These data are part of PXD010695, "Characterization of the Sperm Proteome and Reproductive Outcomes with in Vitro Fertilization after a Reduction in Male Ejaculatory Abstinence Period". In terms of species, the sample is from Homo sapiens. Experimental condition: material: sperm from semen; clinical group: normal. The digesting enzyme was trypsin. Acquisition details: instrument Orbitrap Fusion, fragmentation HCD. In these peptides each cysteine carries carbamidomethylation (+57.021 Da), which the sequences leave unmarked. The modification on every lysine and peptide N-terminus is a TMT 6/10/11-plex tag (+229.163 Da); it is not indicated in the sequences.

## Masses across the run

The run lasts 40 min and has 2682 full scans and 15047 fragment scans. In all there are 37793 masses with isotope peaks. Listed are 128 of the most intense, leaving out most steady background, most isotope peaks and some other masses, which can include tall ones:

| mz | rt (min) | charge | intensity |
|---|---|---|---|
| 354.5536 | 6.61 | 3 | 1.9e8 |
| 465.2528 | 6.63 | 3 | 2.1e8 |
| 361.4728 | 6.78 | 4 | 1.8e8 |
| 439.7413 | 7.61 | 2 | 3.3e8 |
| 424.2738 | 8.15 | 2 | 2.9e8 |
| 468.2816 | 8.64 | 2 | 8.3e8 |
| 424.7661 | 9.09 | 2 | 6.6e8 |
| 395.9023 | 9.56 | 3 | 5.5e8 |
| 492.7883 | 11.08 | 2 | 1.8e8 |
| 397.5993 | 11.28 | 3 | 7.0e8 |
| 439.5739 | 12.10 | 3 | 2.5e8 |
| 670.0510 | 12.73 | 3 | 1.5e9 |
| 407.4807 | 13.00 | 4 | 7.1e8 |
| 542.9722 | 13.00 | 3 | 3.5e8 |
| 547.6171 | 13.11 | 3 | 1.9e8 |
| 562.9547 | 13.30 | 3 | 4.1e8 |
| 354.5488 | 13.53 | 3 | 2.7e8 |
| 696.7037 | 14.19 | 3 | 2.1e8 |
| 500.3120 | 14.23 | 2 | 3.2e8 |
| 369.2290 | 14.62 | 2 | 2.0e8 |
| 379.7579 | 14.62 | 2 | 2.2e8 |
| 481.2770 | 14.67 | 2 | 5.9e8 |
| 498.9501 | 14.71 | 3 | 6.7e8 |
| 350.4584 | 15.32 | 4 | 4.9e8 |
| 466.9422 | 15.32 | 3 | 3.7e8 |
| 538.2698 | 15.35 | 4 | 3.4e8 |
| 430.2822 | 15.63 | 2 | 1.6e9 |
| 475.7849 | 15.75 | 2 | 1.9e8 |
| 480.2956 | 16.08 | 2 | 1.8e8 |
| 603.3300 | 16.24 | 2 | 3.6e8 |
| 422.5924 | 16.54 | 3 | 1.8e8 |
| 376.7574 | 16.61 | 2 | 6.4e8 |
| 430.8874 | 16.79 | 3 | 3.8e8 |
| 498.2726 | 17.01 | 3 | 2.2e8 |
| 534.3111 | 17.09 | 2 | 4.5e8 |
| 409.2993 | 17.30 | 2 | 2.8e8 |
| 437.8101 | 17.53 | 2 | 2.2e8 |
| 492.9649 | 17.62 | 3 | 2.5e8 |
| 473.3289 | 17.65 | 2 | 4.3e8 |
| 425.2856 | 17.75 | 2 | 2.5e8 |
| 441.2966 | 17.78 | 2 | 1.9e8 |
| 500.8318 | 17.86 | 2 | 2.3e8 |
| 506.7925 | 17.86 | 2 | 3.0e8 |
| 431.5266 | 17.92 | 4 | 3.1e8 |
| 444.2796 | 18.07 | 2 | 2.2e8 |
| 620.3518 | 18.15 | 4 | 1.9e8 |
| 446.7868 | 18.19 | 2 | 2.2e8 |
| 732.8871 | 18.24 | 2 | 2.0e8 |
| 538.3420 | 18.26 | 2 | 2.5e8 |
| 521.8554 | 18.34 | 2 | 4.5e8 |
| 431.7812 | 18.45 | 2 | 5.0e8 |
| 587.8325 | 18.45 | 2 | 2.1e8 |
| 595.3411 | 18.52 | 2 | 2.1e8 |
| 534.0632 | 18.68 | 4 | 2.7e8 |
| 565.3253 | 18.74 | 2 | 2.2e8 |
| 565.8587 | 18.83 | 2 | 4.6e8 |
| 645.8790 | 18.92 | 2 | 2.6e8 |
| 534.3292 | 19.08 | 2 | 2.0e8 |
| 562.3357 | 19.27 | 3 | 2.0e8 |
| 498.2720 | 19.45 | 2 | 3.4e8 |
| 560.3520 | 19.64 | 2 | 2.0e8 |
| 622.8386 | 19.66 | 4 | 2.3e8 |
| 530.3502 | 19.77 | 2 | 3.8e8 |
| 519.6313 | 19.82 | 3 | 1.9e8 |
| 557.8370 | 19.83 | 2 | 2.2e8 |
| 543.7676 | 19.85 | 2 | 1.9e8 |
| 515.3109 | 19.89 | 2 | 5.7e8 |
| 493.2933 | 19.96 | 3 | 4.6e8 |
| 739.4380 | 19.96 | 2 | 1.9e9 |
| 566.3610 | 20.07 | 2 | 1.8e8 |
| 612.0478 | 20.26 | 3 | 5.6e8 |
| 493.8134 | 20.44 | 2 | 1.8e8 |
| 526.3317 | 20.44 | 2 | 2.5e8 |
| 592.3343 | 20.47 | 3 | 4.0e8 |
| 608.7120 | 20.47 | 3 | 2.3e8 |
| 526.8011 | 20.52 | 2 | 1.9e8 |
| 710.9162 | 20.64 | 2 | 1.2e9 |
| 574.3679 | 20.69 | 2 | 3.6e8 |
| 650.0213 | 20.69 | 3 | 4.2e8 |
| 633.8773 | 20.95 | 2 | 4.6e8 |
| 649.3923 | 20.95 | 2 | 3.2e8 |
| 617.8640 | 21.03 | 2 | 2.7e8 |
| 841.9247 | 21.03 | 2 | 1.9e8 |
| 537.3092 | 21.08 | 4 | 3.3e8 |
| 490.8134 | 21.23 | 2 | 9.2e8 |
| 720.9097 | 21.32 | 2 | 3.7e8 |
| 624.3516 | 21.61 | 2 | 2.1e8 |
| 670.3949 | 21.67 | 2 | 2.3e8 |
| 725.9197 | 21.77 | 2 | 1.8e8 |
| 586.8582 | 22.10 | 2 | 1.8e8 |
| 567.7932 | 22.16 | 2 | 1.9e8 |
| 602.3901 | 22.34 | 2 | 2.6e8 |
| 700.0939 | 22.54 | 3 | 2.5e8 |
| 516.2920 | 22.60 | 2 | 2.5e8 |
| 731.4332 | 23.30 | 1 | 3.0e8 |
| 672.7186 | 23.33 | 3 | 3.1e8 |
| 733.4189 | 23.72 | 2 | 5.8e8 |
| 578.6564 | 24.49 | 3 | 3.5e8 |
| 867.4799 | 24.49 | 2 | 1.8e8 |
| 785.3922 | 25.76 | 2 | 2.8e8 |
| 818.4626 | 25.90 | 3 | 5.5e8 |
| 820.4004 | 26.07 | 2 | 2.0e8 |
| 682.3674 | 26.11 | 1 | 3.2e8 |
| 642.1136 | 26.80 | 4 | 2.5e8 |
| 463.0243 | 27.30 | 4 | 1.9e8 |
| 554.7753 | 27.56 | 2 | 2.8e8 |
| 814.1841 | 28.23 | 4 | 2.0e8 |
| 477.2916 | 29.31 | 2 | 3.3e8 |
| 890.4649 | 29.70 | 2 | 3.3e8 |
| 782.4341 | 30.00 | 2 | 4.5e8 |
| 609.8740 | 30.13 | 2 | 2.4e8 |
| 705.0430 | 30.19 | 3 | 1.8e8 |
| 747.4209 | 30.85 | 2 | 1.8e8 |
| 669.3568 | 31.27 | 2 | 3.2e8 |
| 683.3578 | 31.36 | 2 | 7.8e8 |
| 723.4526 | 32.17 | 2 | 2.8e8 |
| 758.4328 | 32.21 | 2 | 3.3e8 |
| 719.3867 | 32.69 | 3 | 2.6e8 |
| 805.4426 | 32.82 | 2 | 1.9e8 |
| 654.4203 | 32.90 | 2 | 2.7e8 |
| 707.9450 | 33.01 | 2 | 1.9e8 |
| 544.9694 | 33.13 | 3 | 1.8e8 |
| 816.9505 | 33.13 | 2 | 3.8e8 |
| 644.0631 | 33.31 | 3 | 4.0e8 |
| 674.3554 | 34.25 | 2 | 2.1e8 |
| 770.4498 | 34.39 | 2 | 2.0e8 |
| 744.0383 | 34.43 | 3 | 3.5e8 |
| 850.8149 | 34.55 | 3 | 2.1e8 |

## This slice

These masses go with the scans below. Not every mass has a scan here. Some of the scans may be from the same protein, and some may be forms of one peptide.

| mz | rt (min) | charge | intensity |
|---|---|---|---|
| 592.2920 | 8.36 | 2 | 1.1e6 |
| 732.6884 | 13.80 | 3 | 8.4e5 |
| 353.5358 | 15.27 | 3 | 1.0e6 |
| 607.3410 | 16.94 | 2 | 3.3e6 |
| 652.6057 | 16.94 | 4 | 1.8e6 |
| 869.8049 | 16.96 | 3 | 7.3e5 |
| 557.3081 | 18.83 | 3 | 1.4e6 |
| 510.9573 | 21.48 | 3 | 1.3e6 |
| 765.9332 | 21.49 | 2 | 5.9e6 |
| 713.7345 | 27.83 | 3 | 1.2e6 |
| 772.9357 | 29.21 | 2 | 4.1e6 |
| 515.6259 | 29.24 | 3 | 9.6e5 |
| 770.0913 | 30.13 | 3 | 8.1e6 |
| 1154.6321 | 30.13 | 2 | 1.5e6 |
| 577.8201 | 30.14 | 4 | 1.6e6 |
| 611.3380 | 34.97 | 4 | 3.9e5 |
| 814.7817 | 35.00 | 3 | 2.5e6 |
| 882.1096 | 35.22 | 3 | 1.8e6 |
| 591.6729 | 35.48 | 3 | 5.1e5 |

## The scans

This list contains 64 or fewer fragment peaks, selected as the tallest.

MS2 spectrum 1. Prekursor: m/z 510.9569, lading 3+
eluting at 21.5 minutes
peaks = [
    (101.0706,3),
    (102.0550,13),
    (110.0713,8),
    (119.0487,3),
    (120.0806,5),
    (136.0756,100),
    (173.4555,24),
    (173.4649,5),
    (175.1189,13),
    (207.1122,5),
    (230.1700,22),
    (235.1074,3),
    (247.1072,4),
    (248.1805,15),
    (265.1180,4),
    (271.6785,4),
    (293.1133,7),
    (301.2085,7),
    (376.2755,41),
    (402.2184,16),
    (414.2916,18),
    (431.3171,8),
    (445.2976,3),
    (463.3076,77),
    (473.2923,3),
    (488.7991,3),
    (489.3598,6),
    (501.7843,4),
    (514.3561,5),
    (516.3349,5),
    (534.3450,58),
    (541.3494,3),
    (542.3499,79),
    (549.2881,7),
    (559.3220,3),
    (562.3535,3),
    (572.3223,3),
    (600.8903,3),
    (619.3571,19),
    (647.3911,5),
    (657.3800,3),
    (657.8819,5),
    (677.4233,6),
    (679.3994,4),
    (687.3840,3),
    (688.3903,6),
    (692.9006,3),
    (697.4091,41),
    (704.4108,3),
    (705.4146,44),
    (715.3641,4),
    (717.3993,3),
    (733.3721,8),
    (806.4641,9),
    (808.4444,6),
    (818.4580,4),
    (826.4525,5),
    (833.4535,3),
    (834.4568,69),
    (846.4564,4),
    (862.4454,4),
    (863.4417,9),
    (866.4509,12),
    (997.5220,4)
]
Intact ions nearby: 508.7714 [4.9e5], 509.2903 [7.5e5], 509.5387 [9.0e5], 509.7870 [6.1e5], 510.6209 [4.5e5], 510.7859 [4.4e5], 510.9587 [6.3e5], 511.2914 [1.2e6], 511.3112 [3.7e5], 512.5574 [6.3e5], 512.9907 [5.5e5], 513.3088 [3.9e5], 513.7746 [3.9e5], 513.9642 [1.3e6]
Peptide call: ALQYEYASK
Estimated confidence: 99%
Other contenders: -
Fragment annotation:
- y1, 376.2755
- y2, 463.3076
- y3, 534.3450
- y4, 697.4091
- y5, 826.4525
- b1, 301.2085
- b2, 414.2916
- b3, 542.3499
- b4, 705.4146
- b5, 834.4568
- b6, 997.5220
- y2-H2O, 445.2976
- y3-H2O, 516.3349
- y4-H2O, 679.3994
- y5-H2O, 808.4444
- b4-NH3, 688.3903
- a3, 514.3561
- a4, 677.4233
- a5, 806.4641
- int. YA-CO, 207.1122
- int. YA, 235.1074
- int. YE-CO, 265.1180
- int. YE, 293.1133
- imm(Q), 101.0706
- imm(E), 102.0550
- imm(Y), 136.0756
- whole tag, 230.1700

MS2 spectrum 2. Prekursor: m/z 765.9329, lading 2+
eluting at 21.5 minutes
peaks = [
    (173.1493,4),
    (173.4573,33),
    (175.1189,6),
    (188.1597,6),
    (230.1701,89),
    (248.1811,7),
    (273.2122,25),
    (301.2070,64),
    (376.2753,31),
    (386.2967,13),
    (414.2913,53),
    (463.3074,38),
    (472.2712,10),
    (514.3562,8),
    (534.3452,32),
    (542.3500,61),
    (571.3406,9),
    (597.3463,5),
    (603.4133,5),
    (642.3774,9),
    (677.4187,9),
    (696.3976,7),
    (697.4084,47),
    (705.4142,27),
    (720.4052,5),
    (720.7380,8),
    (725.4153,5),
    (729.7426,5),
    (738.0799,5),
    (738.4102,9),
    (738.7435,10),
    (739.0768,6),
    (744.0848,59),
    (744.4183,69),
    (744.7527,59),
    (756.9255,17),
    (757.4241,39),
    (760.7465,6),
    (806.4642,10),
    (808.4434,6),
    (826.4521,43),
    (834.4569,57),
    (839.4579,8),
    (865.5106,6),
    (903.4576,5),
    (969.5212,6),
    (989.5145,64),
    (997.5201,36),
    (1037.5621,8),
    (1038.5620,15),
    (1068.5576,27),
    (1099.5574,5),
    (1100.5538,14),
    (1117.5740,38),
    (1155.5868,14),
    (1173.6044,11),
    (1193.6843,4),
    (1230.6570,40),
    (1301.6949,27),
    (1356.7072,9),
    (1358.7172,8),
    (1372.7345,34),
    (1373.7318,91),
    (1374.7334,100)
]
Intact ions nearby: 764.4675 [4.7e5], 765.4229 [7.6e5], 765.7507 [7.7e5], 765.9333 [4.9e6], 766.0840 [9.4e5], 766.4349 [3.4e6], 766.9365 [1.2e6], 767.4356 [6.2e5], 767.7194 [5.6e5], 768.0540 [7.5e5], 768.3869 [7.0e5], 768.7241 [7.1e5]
Same neutral mass as scan 1, in a different charge state and at about the same time. Shared peaks include that scan's b4, b5, b6, y1, y2, y3, y4 and y5.
Peptide call: ALQYEYASK
Estimated confidence: 99%
Other contenders: -
Fragment annotation:
- y1, 376.2753
- y2, 463.3074
- y3, 534.3452
- y4, 697.4084
- y5, 826.4521
- y6, 989.5145
- y7, 1117.5740
- y8, 1230.6570
- b1, 301.2070
- b2, 414.2913
- b3, 542.3500
- b4, 705.4142
- b5, 834.4569
- b6, 997.5201
- b7, 1068.5576
- b8, 1155.5868
- y5-H2O, 808.4434
- y7-H2O, 1099.5574
- y7-NH3, 1100.5538
- a1, 273.2122
- a2, 386.2967
- a3, 514.3562
- a4, 677.4187
- a5, 806.4642
- a6, 969.5212
- prec-H2O^2, 756.9255
- prec-NH3^2, 757.4241
- whole tag, 230.1701

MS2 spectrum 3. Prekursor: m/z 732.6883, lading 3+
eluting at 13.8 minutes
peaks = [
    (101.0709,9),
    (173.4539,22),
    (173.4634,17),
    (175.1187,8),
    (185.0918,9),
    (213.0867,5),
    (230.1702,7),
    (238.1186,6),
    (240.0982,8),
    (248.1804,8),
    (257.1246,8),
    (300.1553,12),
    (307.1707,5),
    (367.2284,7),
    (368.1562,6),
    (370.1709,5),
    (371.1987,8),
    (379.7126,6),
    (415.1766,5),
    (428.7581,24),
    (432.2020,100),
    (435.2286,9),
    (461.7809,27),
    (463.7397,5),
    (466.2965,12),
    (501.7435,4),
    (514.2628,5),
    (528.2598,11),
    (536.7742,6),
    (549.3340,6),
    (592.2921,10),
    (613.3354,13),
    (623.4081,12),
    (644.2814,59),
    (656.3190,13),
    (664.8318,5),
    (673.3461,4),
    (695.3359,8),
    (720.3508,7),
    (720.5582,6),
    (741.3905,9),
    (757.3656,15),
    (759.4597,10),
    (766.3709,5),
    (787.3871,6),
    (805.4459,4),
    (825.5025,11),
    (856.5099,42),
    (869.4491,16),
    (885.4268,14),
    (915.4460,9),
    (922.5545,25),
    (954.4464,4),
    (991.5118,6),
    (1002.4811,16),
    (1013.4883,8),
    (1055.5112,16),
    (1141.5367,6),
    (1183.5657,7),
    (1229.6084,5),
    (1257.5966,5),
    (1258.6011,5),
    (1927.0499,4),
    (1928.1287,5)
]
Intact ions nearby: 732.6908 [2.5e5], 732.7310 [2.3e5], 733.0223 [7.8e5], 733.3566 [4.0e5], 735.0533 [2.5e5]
Peptide call: HVM(+15.99)QQGEQQQIPDPCR
Estimated confidence: 99%
Other contenders: -
Fragment annotation:
- y1, 175.1187
- y3, 432.2020
- y5, 644.2814
- y6, 757.3656
- y7, 885.4268
- y8, 1013.4883
- y9, 1141.5367
- b1, 367.2284
- b2, 466.2965
- b3, 613.3354
- b3^2, 307.1707
- b4, 741.3905
- b4^2, 371.1987
- b5, 869.4491
- b5^2, 435.2286
- b6^2, 463.7397
- b7, 1055.5112
- b7^2, 528.2598
- b8, 1183.5657
- b8^2, 592.2921
- b9^2, 656.3190
- b10^2, 720.3508
- y3-NH3, 415.1766
- b3-CH4SO, 549.3340
- b5-CH4SO, 805.4459
- b7-CH4SO, 991.5118
- int. PD-CO, 185.0918
- int. PD, 213.0867
- int. QQ, 257.1246
- imm(Q), 101.0709
- whole tag, 230.1702

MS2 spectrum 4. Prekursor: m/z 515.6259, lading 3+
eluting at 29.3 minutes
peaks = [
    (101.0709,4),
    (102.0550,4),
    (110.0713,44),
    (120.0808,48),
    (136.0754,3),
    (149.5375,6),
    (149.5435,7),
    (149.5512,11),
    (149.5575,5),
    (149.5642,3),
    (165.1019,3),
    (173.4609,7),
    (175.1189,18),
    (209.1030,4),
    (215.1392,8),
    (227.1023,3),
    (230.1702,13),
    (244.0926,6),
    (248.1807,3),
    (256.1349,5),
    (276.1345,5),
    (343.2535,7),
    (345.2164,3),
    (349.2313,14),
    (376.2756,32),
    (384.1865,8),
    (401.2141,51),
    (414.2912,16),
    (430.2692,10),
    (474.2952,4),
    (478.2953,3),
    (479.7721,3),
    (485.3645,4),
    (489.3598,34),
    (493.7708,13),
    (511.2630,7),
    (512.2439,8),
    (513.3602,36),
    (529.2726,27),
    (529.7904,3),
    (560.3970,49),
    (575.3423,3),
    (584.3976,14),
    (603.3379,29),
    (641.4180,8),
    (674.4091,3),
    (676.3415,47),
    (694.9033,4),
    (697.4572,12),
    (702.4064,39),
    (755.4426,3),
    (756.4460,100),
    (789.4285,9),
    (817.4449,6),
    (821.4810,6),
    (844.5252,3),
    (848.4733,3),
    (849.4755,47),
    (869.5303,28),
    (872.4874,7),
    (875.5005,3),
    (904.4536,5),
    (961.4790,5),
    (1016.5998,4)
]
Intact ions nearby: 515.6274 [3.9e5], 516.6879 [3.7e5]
Peptide call: IAVAGDLFQPER
Estimated confidence: 99%
Other contenders: -
Fragment annotation:
- y1, 175.1189
- y3, 401.2141
- y4, 529.2726
- y5, 676.3415
- y6, 789.4285
- y7, 904.4536
- y8, 961.4790
- b1, 343.2535
- b2, 414.2912
- b3, 513.3602
- b4, 584.3976
- b5, 641.4180
- b6, 756.4460
- b7, 869.5303
- b8, 1016.5998
- y3-NH3, 384.1865
- y4-H2O, 511.2630
- y4-NH3, 512.2439
- y4-H2O^2, 256.1349
- a3, 485.3645
- int. PE, 227.1023
- int. AGD, 244.0926
- int. FQ, 276.1345
- imm(Q), 101.0709
- imm(E), 102.0550
- imm(F), 120.0808
- whole tag, 230.1702
Probably co-isolated: MLEVFHAIK (3+), giving y1 376.2756, b2 474.2952, y2 489.3598, y3 560.3970, b3 603.3379, y4 697.4572, b4 702.4064, y5 844.5252, b5 849.4755

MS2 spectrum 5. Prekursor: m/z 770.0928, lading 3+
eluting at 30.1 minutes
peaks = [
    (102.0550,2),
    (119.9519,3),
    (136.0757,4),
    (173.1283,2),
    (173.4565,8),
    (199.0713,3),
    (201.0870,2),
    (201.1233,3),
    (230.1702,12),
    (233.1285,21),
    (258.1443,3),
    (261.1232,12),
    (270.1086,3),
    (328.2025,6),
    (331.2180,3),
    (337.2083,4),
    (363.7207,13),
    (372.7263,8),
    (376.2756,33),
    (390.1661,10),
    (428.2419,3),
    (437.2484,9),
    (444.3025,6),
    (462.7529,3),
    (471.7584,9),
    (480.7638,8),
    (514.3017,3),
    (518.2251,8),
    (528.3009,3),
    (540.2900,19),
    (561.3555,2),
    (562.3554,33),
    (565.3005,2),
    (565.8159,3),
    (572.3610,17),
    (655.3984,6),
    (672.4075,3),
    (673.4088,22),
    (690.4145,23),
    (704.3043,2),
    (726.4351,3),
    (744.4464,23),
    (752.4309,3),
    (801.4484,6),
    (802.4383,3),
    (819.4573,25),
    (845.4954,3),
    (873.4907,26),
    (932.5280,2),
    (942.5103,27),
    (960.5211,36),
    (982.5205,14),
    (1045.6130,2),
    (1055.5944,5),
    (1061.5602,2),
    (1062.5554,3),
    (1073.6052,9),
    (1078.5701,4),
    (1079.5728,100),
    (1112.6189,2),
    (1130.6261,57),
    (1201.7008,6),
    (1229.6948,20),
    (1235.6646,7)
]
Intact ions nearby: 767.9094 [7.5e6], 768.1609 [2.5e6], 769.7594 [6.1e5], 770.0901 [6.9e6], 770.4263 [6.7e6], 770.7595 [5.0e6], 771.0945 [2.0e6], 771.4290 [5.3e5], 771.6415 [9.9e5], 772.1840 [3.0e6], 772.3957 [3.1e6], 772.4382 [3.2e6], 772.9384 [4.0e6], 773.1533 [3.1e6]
Peptide call: TIQTAESLGVPYEQWK
Estimated confidence: 99%
Other contenders: -
Fragment annotation:
- y1, 376.2756
- y2, 562.3554
- y3, 690.4145
- y4, 819.4573
- y5, 982.5205
- y6, 1079.5728
- y6^2, 540.2900
- y8, 1235.6646
- b1, 331.2180
- b2, 444.3025
- b3, 572.3610
- b4, 673.4088
- b5, 744.4464
- b6, 873.4907
- b7, 960.5211
- b8, 1073.6052
- b9, 1130.6261
- b10, 1229.6948
- y3-H2O, 672.4075
- y4-H2O, 801.4484
- y4-NH3, 802.4383
- y6-H2O, 1061.5602
- y6-NH3, 1062.5554
- b4-H2O, 655.3984
- b5-H2O, 726.4351
- b7-H2O, 942.5103
- b8-H2O, 1055.5944
- b9-H2O, 1112.6189
- a6, 845.4954
- a7, 932.5280
- a8, 1045.6130
- a10, 1201.7008
- int. SL-CO, 173.1283
- int. AE, 201.0870
- int. SL, 201.1233
- int. PY-CO, 233.1285
- int. SLG, 258.1443
- int. PY, 261.1232
- int. PYE, 390.1661
- int. PYEQ, 518.2251
- int. PYEQW, 704.3043
- imm(E), 102.0550
- imm(Y), 136.0757
- whole tag, 230.1702

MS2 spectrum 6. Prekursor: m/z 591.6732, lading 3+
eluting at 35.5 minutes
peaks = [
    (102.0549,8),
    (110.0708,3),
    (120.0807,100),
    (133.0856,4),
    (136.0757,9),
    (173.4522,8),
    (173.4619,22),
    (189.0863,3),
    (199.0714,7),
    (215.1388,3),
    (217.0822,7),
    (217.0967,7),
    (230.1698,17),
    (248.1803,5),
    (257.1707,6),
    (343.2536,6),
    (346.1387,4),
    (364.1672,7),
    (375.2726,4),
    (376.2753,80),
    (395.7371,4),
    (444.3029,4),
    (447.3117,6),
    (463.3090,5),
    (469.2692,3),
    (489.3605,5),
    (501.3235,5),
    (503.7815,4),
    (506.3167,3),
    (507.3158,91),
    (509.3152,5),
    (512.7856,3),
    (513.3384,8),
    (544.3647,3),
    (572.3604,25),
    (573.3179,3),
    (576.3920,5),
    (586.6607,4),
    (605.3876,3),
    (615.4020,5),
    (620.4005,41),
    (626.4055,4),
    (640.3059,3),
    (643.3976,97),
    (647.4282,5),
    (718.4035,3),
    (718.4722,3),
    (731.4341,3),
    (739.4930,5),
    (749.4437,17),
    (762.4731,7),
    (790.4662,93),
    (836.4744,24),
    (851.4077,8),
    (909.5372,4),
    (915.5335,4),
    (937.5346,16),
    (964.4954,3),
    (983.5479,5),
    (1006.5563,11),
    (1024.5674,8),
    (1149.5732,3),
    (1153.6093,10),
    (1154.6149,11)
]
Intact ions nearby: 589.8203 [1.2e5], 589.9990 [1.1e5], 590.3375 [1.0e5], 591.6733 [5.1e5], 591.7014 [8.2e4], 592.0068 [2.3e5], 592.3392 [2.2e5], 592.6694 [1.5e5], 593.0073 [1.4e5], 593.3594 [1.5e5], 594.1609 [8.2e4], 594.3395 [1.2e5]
Peptide call: ITGAAFFSELMK
Estimated confidence: 99%
Other contenders: -
Fragment annotation:
- y1, 376.2753
- y2, 507.3158
- y3, 620.4005
- y4, 749.4437
- y5, 836.4744
- y6, 983.5479
- b1, 343.2536
- b2, 444.3029
- b3, 501.3235
- b4, 572.3604
- b5, 643.3976
- b6, 790.4662
- b7, 937.5346
- b8, 1024.5674
- b9, 1153.6093
- y4-H2O, 731.4341
- b8-H2O, 1006.5563
- a4, 544.3647
- a5, 615.4020
- a6, 762.4731
- a7, 909.5372
- int. SE-CO, 189.0863
- int. SE-H2O, 199.0714
- int. SE, 217.0822
- imm(E), 102.0549
- imm(F), 120.0807
- whole tag, 230.1698
- b9 M+1, 1154.6149

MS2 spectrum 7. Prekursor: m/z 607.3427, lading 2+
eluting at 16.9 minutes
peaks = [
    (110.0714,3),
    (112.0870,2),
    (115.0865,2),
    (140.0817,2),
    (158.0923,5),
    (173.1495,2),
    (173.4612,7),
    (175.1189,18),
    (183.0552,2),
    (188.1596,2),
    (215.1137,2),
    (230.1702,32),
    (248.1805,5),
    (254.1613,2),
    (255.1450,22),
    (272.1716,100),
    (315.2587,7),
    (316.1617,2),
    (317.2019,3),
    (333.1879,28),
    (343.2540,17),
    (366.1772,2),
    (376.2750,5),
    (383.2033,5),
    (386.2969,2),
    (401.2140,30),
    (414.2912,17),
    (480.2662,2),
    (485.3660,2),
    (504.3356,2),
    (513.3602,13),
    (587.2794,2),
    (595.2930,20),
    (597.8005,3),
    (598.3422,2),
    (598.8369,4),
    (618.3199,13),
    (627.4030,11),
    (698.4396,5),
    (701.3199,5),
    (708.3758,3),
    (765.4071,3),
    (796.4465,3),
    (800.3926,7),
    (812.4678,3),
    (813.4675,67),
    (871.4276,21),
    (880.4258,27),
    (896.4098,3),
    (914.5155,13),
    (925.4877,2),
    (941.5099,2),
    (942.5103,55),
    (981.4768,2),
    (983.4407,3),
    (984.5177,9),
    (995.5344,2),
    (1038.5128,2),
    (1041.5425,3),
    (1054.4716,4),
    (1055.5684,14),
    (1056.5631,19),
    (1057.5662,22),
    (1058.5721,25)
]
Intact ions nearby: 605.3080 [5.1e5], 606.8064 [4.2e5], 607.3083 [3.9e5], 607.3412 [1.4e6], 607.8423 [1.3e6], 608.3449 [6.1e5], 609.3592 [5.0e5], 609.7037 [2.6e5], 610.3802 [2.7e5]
Peptide call: LAVNADEPR
Estimated confidence: 99%
Other contenders: -
Fragment annotation:
- y1, 175.1189
- y2, 272.1716
- y3, 401.2140
- y5, 587.2794
- y6, 701.3199
- y7, 800.3926
- y8, 871.4276
- b1, 343.2540
- b2, 414.2912
- b3, 513.3602
- b4, 627.4030
- b5, 698.4396
- b6, 813.4675
- b7, 942.5103
- y1-NH3, 158.0923
- y2-H2O, 254.1613
- y2-NH3, 255.1450
- y3-H2O, 383.2033
- b6-NH3, 796.4465
- b7-NH3, 925.4877
- a1, 315.2587
- a2, 386.2969
- a3, 485.3660
- a7, 914.5155
- imm(R-NH3), 112.0870
- whole tag, 230.1702

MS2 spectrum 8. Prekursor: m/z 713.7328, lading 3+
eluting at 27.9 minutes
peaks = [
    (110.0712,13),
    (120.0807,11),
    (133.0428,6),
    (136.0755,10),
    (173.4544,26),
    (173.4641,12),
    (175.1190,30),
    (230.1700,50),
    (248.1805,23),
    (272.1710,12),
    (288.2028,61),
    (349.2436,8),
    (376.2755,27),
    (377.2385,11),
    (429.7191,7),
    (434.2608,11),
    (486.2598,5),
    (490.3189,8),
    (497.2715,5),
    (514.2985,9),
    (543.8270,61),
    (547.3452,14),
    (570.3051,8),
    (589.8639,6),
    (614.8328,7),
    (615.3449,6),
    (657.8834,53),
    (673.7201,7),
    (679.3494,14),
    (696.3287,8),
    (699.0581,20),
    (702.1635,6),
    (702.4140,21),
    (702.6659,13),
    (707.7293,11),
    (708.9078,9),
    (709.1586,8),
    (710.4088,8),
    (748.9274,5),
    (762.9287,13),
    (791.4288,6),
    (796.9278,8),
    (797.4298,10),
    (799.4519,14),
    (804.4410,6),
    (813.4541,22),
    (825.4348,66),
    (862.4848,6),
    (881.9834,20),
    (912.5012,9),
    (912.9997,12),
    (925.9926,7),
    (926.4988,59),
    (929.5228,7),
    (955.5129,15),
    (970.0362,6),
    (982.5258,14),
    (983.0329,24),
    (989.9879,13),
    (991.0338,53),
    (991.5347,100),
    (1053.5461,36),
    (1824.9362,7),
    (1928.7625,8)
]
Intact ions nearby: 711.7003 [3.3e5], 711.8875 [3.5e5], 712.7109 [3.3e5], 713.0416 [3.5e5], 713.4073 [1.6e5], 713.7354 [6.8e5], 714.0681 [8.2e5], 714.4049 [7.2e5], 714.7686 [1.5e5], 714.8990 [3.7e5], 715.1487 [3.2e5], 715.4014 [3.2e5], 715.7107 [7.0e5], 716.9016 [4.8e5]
Peptide call: FGIYDIDNKTPELR
Estimated confidence: 99%
Other contenders: -
Fragment annotation:
- y1, 175.1190
- y2, 288.2028
- y4, 514.2985
- y5, 615.3449
- y7^2, 543.8270
- y9^2, 657.8834
- y11^2, 796.9278
- y13^2, 881.9834
- b1, 377.2385
- b2, 434.2608
- b3, 547.3452
- b4, 710.4088
- b5, 825.4348
- b7, 1053.5461
- b9^2, 762.9287
- b10^2, 813.4541
- b12^2, 926.4988
- b13^2, 983.0329
- y4-NH3, 497.2715
- b10-H2O^2, 804.4410
- a1, 349.2436
- prec-H2O^3, 707.7293
- imm(F), 120.0807
- imm(Y), 136.0755
- whole tag, 230.1700
- y11^2 M+1, 797.4298

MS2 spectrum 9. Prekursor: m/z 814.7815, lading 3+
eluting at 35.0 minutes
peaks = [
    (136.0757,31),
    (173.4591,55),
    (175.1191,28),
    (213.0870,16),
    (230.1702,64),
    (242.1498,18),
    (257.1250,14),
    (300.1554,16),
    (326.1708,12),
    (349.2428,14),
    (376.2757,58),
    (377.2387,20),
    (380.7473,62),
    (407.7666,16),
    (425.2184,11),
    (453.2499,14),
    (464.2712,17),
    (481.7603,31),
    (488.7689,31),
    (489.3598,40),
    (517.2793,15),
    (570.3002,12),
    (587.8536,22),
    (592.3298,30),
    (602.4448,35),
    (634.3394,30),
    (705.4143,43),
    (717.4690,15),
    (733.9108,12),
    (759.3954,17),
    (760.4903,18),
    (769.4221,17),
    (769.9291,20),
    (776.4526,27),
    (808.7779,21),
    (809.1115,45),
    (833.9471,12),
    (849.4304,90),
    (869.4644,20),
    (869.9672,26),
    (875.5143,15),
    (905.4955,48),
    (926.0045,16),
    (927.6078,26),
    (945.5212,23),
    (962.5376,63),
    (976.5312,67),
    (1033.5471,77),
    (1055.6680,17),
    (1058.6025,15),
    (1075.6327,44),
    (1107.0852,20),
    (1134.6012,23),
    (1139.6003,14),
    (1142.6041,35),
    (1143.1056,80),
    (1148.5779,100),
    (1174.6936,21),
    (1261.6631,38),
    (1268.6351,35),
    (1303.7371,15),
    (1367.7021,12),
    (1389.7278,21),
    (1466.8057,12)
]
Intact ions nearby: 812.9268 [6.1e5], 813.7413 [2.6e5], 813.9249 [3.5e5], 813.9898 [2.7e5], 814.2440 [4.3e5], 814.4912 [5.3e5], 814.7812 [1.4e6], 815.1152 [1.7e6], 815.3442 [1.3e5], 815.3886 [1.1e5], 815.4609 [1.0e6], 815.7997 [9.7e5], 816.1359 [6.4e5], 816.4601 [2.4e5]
Peptide call: FSQLAEAYEVLSDEVKR
Estimated confidence: 99%
Other contenders: -
Fragment annotation:
- y1, 175.1191
- y4, 760.4903
- y4^2, 380.7473
- y5, 875.5143
- y7, 1075.6327
- y8, 1174.6936
- y8^2, 587.8536
- y9, 1303.7371
- y10, 1466.8057
- y10^2, 733.9108
- y11^2, 769.4221
- y12^2, 833.9471
- y13^2, 869.4644
- y14^2, 926.0045
- y16^2, 1033.5471
- b1, 377.2387
- b2, 464.2712
- b3, 592.3298
- b4, 705.4143
- b5, 776.4526
- b6, 905.4955
- b7, 976.5312
- b8, 1139.6003
- b9, 1268.6351
- b10, 1367.7021
- y6-NH3, 945.5212
- y7-NH3, 1058.6025
- a1, 349.2428
- prec-H2O^3, 808.7779
- prec-NH3^3, 809.1115
- int. QL, 242.1498
- imm(Y), 136.0757
- whole tag, 230.1702
- y11^2 M+1, 769.9291
- y13^2 M+1, 869.9672

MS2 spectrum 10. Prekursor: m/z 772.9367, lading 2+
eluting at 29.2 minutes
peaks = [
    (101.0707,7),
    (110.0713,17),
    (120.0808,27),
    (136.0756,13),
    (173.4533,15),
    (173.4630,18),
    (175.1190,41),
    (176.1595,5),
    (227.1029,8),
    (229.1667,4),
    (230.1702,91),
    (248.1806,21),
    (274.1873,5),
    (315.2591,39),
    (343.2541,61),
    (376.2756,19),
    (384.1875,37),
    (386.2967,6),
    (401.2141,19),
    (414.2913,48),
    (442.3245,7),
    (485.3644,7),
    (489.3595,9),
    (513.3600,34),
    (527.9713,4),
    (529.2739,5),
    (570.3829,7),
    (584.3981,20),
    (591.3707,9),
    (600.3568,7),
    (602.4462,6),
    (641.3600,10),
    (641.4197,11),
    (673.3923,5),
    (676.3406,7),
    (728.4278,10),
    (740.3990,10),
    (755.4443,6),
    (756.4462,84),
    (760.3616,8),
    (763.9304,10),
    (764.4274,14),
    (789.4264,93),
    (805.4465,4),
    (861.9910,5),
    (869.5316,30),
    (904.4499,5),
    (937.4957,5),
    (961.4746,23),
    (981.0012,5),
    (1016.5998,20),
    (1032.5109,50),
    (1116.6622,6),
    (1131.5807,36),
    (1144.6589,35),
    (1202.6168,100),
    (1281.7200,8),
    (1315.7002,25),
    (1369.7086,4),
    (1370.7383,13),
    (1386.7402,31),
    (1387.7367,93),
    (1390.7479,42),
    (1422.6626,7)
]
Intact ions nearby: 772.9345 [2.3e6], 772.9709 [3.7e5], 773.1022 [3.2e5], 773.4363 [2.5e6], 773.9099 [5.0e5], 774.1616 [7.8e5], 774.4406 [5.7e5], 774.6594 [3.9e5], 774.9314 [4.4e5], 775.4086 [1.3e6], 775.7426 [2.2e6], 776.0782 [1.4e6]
The same neutral mass as scan 4, at another charge and at about the same time. Shared peaks include that scan's b8, y1, y3, y4, y5, y6, y7 and y8.
Peptide call: IAVAGDLFQPER
Estimated confidence: 99%
Other contenders: -
Fragment annotation:
- y1, 175.1190
- y3, 401.2141
- y4, 529.2739
- y5, 676.3406
- y6, 789.4264
- y7, 904.4499
- y8, 961.4746
- y9, 1032.5109
- y10, 1131.5807
- y11, 1202.6168
- b1, 343.2541
- b2, 414.2913
- b3, 513.3600
- b4, 584.3981
- b5, 641.4197
- b6, 756.4462
- b7, 869.5316
- b8, 1016.5998
- b9, 1144.6589
- y3-NH3, 384.1875
- a1, 315.2591
- a2, 386.2967
- a3, 485.3644
- a9, 1116.6622
- prec-H2O^2, 763.9304
- prec-NH3^2, 764.4274
- int. PE, 227.1029
- imm(Q), 101.0707
- imm(F), 120.0808
- whole tag, 230.1702

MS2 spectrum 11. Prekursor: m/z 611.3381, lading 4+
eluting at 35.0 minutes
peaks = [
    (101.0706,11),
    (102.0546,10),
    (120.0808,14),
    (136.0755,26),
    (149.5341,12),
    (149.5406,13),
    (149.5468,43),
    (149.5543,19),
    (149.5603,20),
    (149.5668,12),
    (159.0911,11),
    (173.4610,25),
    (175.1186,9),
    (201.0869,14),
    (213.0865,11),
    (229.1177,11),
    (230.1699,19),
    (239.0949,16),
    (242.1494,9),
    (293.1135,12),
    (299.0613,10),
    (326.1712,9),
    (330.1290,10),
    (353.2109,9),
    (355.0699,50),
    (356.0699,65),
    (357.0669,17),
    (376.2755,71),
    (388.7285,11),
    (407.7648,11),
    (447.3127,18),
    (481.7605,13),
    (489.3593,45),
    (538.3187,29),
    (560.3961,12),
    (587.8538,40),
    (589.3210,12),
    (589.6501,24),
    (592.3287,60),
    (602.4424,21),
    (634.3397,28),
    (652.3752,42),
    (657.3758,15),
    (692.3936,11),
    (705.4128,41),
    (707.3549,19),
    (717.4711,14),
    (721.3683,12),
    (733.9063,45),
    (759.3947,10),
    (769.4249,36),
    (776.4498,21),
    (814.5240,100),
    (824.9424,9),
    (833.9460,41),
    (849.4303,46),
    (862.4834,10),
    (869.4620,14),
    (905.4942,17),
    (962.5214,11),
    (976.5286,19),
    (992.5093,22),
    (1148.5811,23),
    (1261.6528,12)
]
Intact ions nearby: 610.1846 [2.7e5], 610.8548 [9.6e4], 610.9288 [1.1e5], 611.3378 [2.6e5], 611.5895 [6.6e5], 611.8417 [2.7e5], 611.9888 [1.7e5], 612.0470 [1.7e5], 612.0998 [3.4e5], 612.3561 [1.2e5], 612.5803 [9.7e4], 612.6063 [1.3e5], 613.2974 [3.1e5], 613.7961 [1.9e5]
The same neutral mass as scan 9, at another charge and at about the same time. Recurring here: scan 9's b6, b7, y1, y8^2, y10^2, y11^2, y12^2 and y13^2.
Peptide call: FSQLAEAYEVLSDEVKR
Estimated confidence: 99%
Other contenders: -
Fragment annotation:
- y1, 175.1186
- y7^2, 538.3187
- y8^2, 587.8538
- y9^2, 652.3752
- y10^2, 733.9063
- y11^2, 769.4249
- y12^2, 833.9460
- y13^2, 869.4620
- b3, 592.3287
- b4, 705.4128
- b5, 776.4498
- b6, 905.4942
- b7, 976.5286
- y12-H2O^2, 824.9424
- imm(Q), 101.0706
- imm(E), 102.0546
- imm(F), 120.0808
- imm(Y), 136.0755
- whole tag, 230.1699

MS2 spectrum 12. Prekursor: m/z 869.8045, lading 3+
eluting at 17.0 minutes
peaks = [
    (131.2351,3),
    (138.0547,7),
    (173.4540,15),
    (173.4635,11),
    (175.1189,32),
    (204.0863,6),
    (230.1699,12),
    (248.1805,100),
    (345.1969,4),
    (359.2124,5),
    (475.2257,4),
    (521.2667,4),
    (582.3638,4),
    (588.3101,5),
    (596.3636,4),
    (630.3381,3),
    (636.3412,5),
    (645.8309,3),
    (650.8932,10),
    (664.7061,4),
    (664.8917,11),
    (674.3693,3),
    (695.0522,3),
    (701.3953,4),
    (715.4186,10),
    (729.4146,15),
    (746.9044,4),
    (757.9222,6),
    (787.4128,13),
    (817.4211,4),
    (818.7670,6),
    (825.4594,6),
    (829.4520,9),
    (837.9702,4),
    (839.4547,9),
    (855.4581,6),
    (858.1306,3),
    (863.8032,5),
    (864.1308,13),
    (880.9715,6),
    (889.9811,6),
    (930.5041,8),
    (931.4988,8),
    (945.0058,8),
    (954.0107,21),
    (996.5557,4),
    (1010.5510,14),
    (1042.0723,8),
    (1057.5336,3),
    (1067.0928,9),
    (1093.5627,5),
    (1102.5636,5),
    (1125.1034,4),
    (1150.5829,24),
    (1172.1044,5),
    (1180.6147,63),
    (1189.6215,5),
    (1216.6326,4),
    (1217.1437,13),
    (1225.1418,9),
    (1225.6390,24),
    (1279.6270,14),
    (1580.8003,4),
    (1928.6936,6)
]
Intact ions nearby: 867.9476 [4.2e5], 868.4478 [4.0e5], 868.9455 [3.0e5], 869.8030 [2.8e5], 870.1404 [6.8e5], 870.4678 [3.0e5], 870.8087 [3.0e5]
Peptide call: TKESISSHEGYTQIIANDR
Estimated confidence: 90%
Other contenders: -
Fragment annotation:
- y1, 175.1189
- y4, 475.2257
- y5, 588.3101
- y6, 701.3953
- y7, 829.4520
- y8, 930.5041
- y9, 1093.5627
- y10, 1150.5829
- y11, 1279.6270
- b7^2, 596.3636
- b8^2, 664.8917
- b9^2, 729.4146
- b10^2, 757.9222
- b11^2, 839.4547
- b12^2, 889.9811
- b13^2, 954.0107
- b14^2, 1010.5510
- b15^2, 1067.0928
- b18^2, 1217.1437
- b12-H2O^2, 880.9715
- b13-H2O^2, 945.0058
- prec-H2O^3, 863.8032
- prec-NH3^3, 864.1308
- whole tag, 230.1699

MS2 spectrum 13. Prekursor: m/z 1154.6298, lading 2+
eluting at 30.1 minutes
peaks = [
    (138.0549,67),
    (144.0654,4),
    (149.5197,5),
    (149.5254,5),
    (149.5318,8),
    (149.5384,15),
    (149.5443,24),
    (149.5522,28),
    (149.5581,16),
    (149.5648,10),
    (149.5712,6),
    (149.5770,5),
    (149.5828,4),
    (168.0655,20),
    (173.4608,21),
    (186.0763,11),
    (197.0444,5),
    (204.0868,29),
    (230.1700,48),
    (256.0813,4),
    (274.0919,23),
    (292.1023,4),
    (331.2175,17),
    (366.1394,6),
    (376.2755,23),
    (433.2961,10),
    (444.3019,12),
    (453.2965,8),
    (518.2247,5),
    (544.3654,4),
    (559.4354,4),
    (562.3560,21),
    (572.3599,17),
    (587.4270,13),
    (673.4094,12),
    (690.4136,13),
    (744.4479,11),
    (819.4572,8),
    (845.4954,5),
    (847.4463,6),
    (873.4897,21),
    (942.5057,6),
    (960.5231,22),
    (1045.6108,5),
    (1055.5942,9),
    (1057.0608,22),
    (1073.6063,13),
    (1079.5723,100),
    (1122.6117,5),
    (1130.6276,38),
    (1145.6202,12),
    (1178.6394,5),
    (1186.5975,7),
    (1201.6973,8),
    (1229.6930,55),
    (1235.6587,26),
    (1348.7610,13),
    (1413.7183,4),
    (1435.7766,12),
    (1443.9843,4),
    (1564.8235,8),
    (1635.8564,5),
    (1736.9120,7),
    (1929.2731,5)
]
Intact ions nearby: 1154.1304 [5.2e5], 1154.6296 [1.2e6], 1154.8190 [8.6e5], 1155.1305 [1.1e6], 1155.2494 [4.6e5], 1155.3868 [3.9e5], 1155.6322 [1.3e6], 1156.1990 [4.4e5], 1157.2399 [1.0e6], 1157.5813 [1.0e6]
The same neutral mass as scan 5, at another charge and at about the same time. Shared peaks include scan 5's b9, b10, y1, y2, y3, y4, y6 and y8.
Peptide call: TIQTAESLGVPYEQWK
Estimated confidence: 99%
Other contenders: -
Fragment annotation:
- y1, 376.2755
- y2, 562.3560
- y3, 690.4136
- y4, 819.4572
- y6, 1079.5723
- y7, 1178.6394
- y8, 1235.6587
- y10, 1435.7766
- y11, 1564.8235
- y12, 1635.8564
- y13, 1736.9120
- b1, 331.2175
- b2, 444.3019
- b3, 572.3599
- b4, 673.4094
- b5, 744.4479
- b6, 873.4897
- b7, 960.5231
- b8, 1073.6063
- b9, 1130.6276
- b10, 1229.6930
- b7-H2O, 942.5057
- b8-H2O, 1055.5942
- a3, 544.3654
- a6, 845.4954
- a8, 1045.6108
- a10, 1201.6973
- prec-H2O^2, 1145.6202
- int. PYEQ, 518.2247
- whole tag, 230.1700

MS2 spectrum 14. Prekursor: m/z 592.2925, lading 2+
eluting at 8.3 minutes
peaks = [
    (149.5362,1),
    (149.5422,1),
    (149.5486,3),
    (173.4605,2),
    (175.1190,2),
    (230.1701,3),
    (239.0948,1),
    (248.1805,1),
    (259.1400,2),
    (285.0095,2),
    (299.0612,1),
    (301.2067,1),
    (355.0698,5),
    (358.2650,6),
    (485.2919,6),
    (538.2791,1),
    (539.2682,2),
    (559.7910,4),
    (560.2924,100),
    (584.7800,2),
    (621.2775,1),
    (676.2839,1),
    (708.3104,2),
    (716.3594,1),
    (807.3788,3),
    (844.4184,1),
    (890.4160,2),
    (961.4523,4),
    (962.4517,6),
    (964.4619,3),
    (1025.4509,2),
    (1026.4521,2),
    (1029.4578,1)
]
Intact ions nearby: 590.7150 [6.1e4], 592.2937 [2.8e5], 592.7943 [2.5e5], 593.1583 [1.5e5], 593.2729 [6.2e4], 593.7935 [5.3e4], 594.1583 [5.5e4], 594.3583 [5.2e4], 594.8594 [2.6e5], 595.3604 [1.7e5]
Peptide call: M(+15.99)VSGCQTR
Estimated confidence: 90%
Other contenders: -
Fragment annotation:
- y1, 175.1190
- y5, 621.2775
- y6, 708.3104
- y7, 807.3788
- y2-NH3, 259.1400
- b5-CH4SO, 716.3594
- b6-CH4SO, 844.4184
- b6-H2O, 890.4160
- prec-CH4SO^2, 560.2924
- whole tag, 230.1701

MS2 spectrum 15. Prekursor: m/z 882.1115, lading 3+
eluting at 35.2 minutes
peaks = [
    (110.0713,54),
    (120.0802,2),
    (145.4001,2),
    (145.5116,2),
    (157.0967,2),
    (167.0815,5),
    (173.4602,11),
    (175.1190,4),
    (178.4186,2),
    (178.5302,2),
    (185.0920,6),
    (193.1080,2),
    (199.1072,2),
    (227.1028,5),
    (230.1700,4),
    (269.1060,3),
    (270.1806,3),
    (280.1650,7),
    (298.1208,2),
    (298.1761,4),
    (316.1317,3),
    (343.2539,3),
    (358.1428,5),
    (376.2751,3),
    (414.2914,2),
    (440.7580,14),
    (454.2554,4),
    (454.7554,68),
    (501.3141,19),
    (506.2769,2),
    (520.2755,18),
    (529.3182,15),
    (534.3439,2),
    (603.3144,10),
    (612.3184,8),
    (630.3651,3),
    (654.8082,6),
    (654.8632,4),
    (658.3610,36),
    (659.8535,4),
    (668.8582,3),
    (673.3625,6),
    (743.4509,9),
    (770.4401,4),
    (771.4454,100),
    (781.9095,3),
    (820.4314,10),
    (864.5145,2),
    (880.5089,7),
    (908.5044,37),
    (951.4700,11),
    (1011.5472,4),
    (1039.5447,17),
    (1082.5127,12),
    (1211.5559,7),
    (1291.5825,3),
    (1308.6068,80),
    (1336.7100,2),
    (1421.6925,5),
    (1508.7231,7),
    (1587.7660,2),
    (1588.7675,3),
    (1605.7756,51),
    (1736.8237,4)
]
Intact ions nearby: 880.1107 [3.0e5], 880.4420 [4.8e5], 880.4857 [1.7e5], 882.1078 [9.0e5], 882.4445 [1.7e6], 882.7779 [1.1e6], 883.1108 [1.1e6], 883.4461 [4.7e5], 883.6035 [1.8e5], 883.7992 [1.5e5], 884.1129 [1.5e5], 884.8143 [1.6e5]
Peptide call: LADELHMPSLPEMMFGDNVLR
Estimated confidence: 99%
Other contenders: -
Fragment annotation:
- y1, 175.1190
- y4, 501.3141
- y6, 673.3625
- y7, 820.4314
- y8, 951.4700
- y9, 1082.5127
- y10, 1211.5559
- y11, 1308.6068
- y11^2, 654.8082
- y12, 1421.6925
- y13, 1508.7231
- y14, 1605.7756
- y15, 1736.8237
- b1, 343.2539
- b2, 414.2914
- b3, 529.3182
- b4, 658.3610
- b5, 771.4454
- b6, 908.5044
- b6^2, 454.7554
- b7, 1039.5447
- b7^2, 520.2755
- b9^2, 612.3184
- b10, 1336.7100
- b10^2, 668.8582
- b12^2, 781.9095
- y11-NH3, 1291.5825
- y14-H2O, 1587.7660
- b9-H2O^2, 603.3144
- b10-H2O^2, 659.8535
- a4, 630.3651
- a5, 743.4509
- a6, 880.5089
- a7, 1011.5472
- int. PS-CO, 157.0967
- int. PS-H2O, 167.0815
- int. PS, 185.0920
- int. PE-CO, 199.1072
- int. PE, 227.1028
- int. HM, 269.1060
- int. PSL-H2O, 280.1650
- int. MPS-H2O, 298.1208
- int. PSL, 298.1761
- int. MPS, 316.1317
- int. PEM, 358.1428
- imm(H), 110.0713
- imm(F), 120.0802
- whole tag, 230.1700
- y14-H2O M+1, 1588.7675

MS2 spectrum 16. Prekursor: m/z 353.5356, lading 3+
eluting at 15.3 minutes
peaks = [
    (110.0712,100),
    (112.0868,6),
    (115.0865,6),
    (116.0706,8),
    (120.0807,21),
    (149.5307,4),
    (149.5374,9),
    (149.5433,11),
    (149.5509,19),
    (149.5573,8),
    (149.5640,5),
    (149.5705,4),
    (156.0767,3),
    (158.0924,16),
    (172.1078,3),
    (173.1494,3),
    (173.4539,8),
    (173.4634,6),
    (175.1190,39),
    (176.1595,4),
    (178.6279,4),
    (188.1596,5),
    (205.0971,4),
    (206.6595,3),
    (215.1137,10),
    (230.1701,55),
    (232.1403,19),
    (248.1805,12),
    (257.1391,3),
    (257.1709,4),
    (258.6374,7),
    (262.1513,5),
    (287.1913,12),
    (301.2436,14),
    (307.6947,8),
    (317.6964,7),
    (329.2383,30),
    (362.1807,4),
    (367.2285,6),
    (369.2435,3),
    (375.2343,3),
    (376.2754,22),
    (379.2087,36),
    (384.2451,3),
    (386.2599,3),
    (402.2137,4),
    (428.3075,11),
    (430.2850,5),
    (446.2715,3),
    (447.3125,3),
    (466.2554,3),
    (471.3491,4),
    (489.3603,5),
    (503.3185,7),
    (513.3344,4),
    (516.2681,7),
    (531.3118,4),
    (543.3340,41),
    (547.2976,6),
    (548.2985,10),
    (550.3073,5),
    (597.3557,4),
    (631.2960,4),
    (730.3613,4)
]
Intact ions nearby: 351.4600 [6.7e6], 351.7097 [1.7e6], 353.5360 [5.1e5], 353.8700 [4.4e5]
Peptide call: VVDHFGR
Estimated confidence: 99%
Other contenders: -
Fragment annotation:
- y1, 175.1190
- y2, 232.1403
- y3, 379.2087
- y4, 516.2681
- y4^2, 258.6374
- y5, 631.2960
- y6, 730.3613
- b1, 329.2383
- b2, 428.3075
- b3, 543.3340
- y1-NH3, 158.0924
- y2-NH3, 215.1137
- y3-NH3, 362.1807
- a1, 301.2436
- int. FG, 205.0971
- imm(H), 110.0712
- imm(R-NH3), 112.0868
- imm(F), 120.0807
- whole tag, 230.1701

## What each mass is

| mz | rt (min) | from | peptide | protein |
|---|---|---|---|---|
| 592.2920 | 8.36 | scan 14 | M(+15.99)VSGCQTR | LRRC47 |
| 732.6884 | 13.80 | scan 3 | HVM(+15.99)QQGEQQQIPDPCR | MROH2B |
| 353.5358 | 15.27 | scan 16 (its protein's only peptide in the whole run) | VVDHFGR | HPGD (rests on one peptide) |
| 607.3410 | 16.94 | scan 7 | LAVNADEPR | MROH2B |
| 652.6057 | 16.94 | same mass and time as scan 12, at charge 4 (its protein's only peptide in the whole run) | TKESISSHEGYTQIIANDR | CFAP126 (rests on one peptide) |
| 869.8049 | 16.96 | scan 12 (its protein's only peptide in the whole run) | TKESISSHEGYTQIIANDR | CFAP126 (rests on one peptide) |
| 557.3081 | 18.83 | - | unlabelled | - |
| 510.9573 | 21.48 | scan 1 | ALQYEYASK | HSDL1 |
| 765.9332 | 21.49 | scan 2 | ALQYEYASK | HSDL1 |
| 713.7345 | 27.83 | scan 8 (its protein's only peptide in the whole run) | FGIYDIDNKTPELR | CPNE1 (rests on one peptide) |
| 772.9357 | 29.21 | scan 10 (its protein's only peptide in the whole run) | IAVAGDLFQPER | GAS6 (rests on one peptide) |
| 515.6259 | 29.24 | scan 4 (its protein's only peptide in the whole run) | IAVAGDLFQPER | GAS6 (rests on one peptide) |
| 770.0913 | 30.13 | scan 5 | TIQTAESLGVPYEQWK | PFKFB2 |
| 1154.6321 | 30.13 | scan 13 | TIQTAESLGVPYEQWK | PFKFB2 |
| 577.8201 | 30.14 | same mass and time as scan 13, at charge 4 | TIQTAESLGVPYEQWK | PFKFB2 |
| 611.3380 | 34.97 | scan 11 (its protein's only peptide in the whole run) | FSQLAEAYEVLSDEVKR | DNAJA3 (rests on one peptide) |
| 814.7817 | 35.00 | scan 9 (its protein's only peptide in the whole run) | FSQLAEAYEVLSDEVKR | DNAJA3 (rests on one peptide) |
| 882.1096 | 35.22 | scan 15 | LADELHMPSLPEMMFGDNVLR | TIPRL |
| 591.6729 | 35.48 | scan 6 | ITGAAFFSELMK | MROH2B |

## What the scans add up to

- Scans 3, 6 and 7: 3 peptides of Maestro heat-like repeat-containing protein family member 2B (MROH2B, Q7Z745). These scans cover residues 339-347, 1188-1203 and 1280-1291 of its 1585 residues.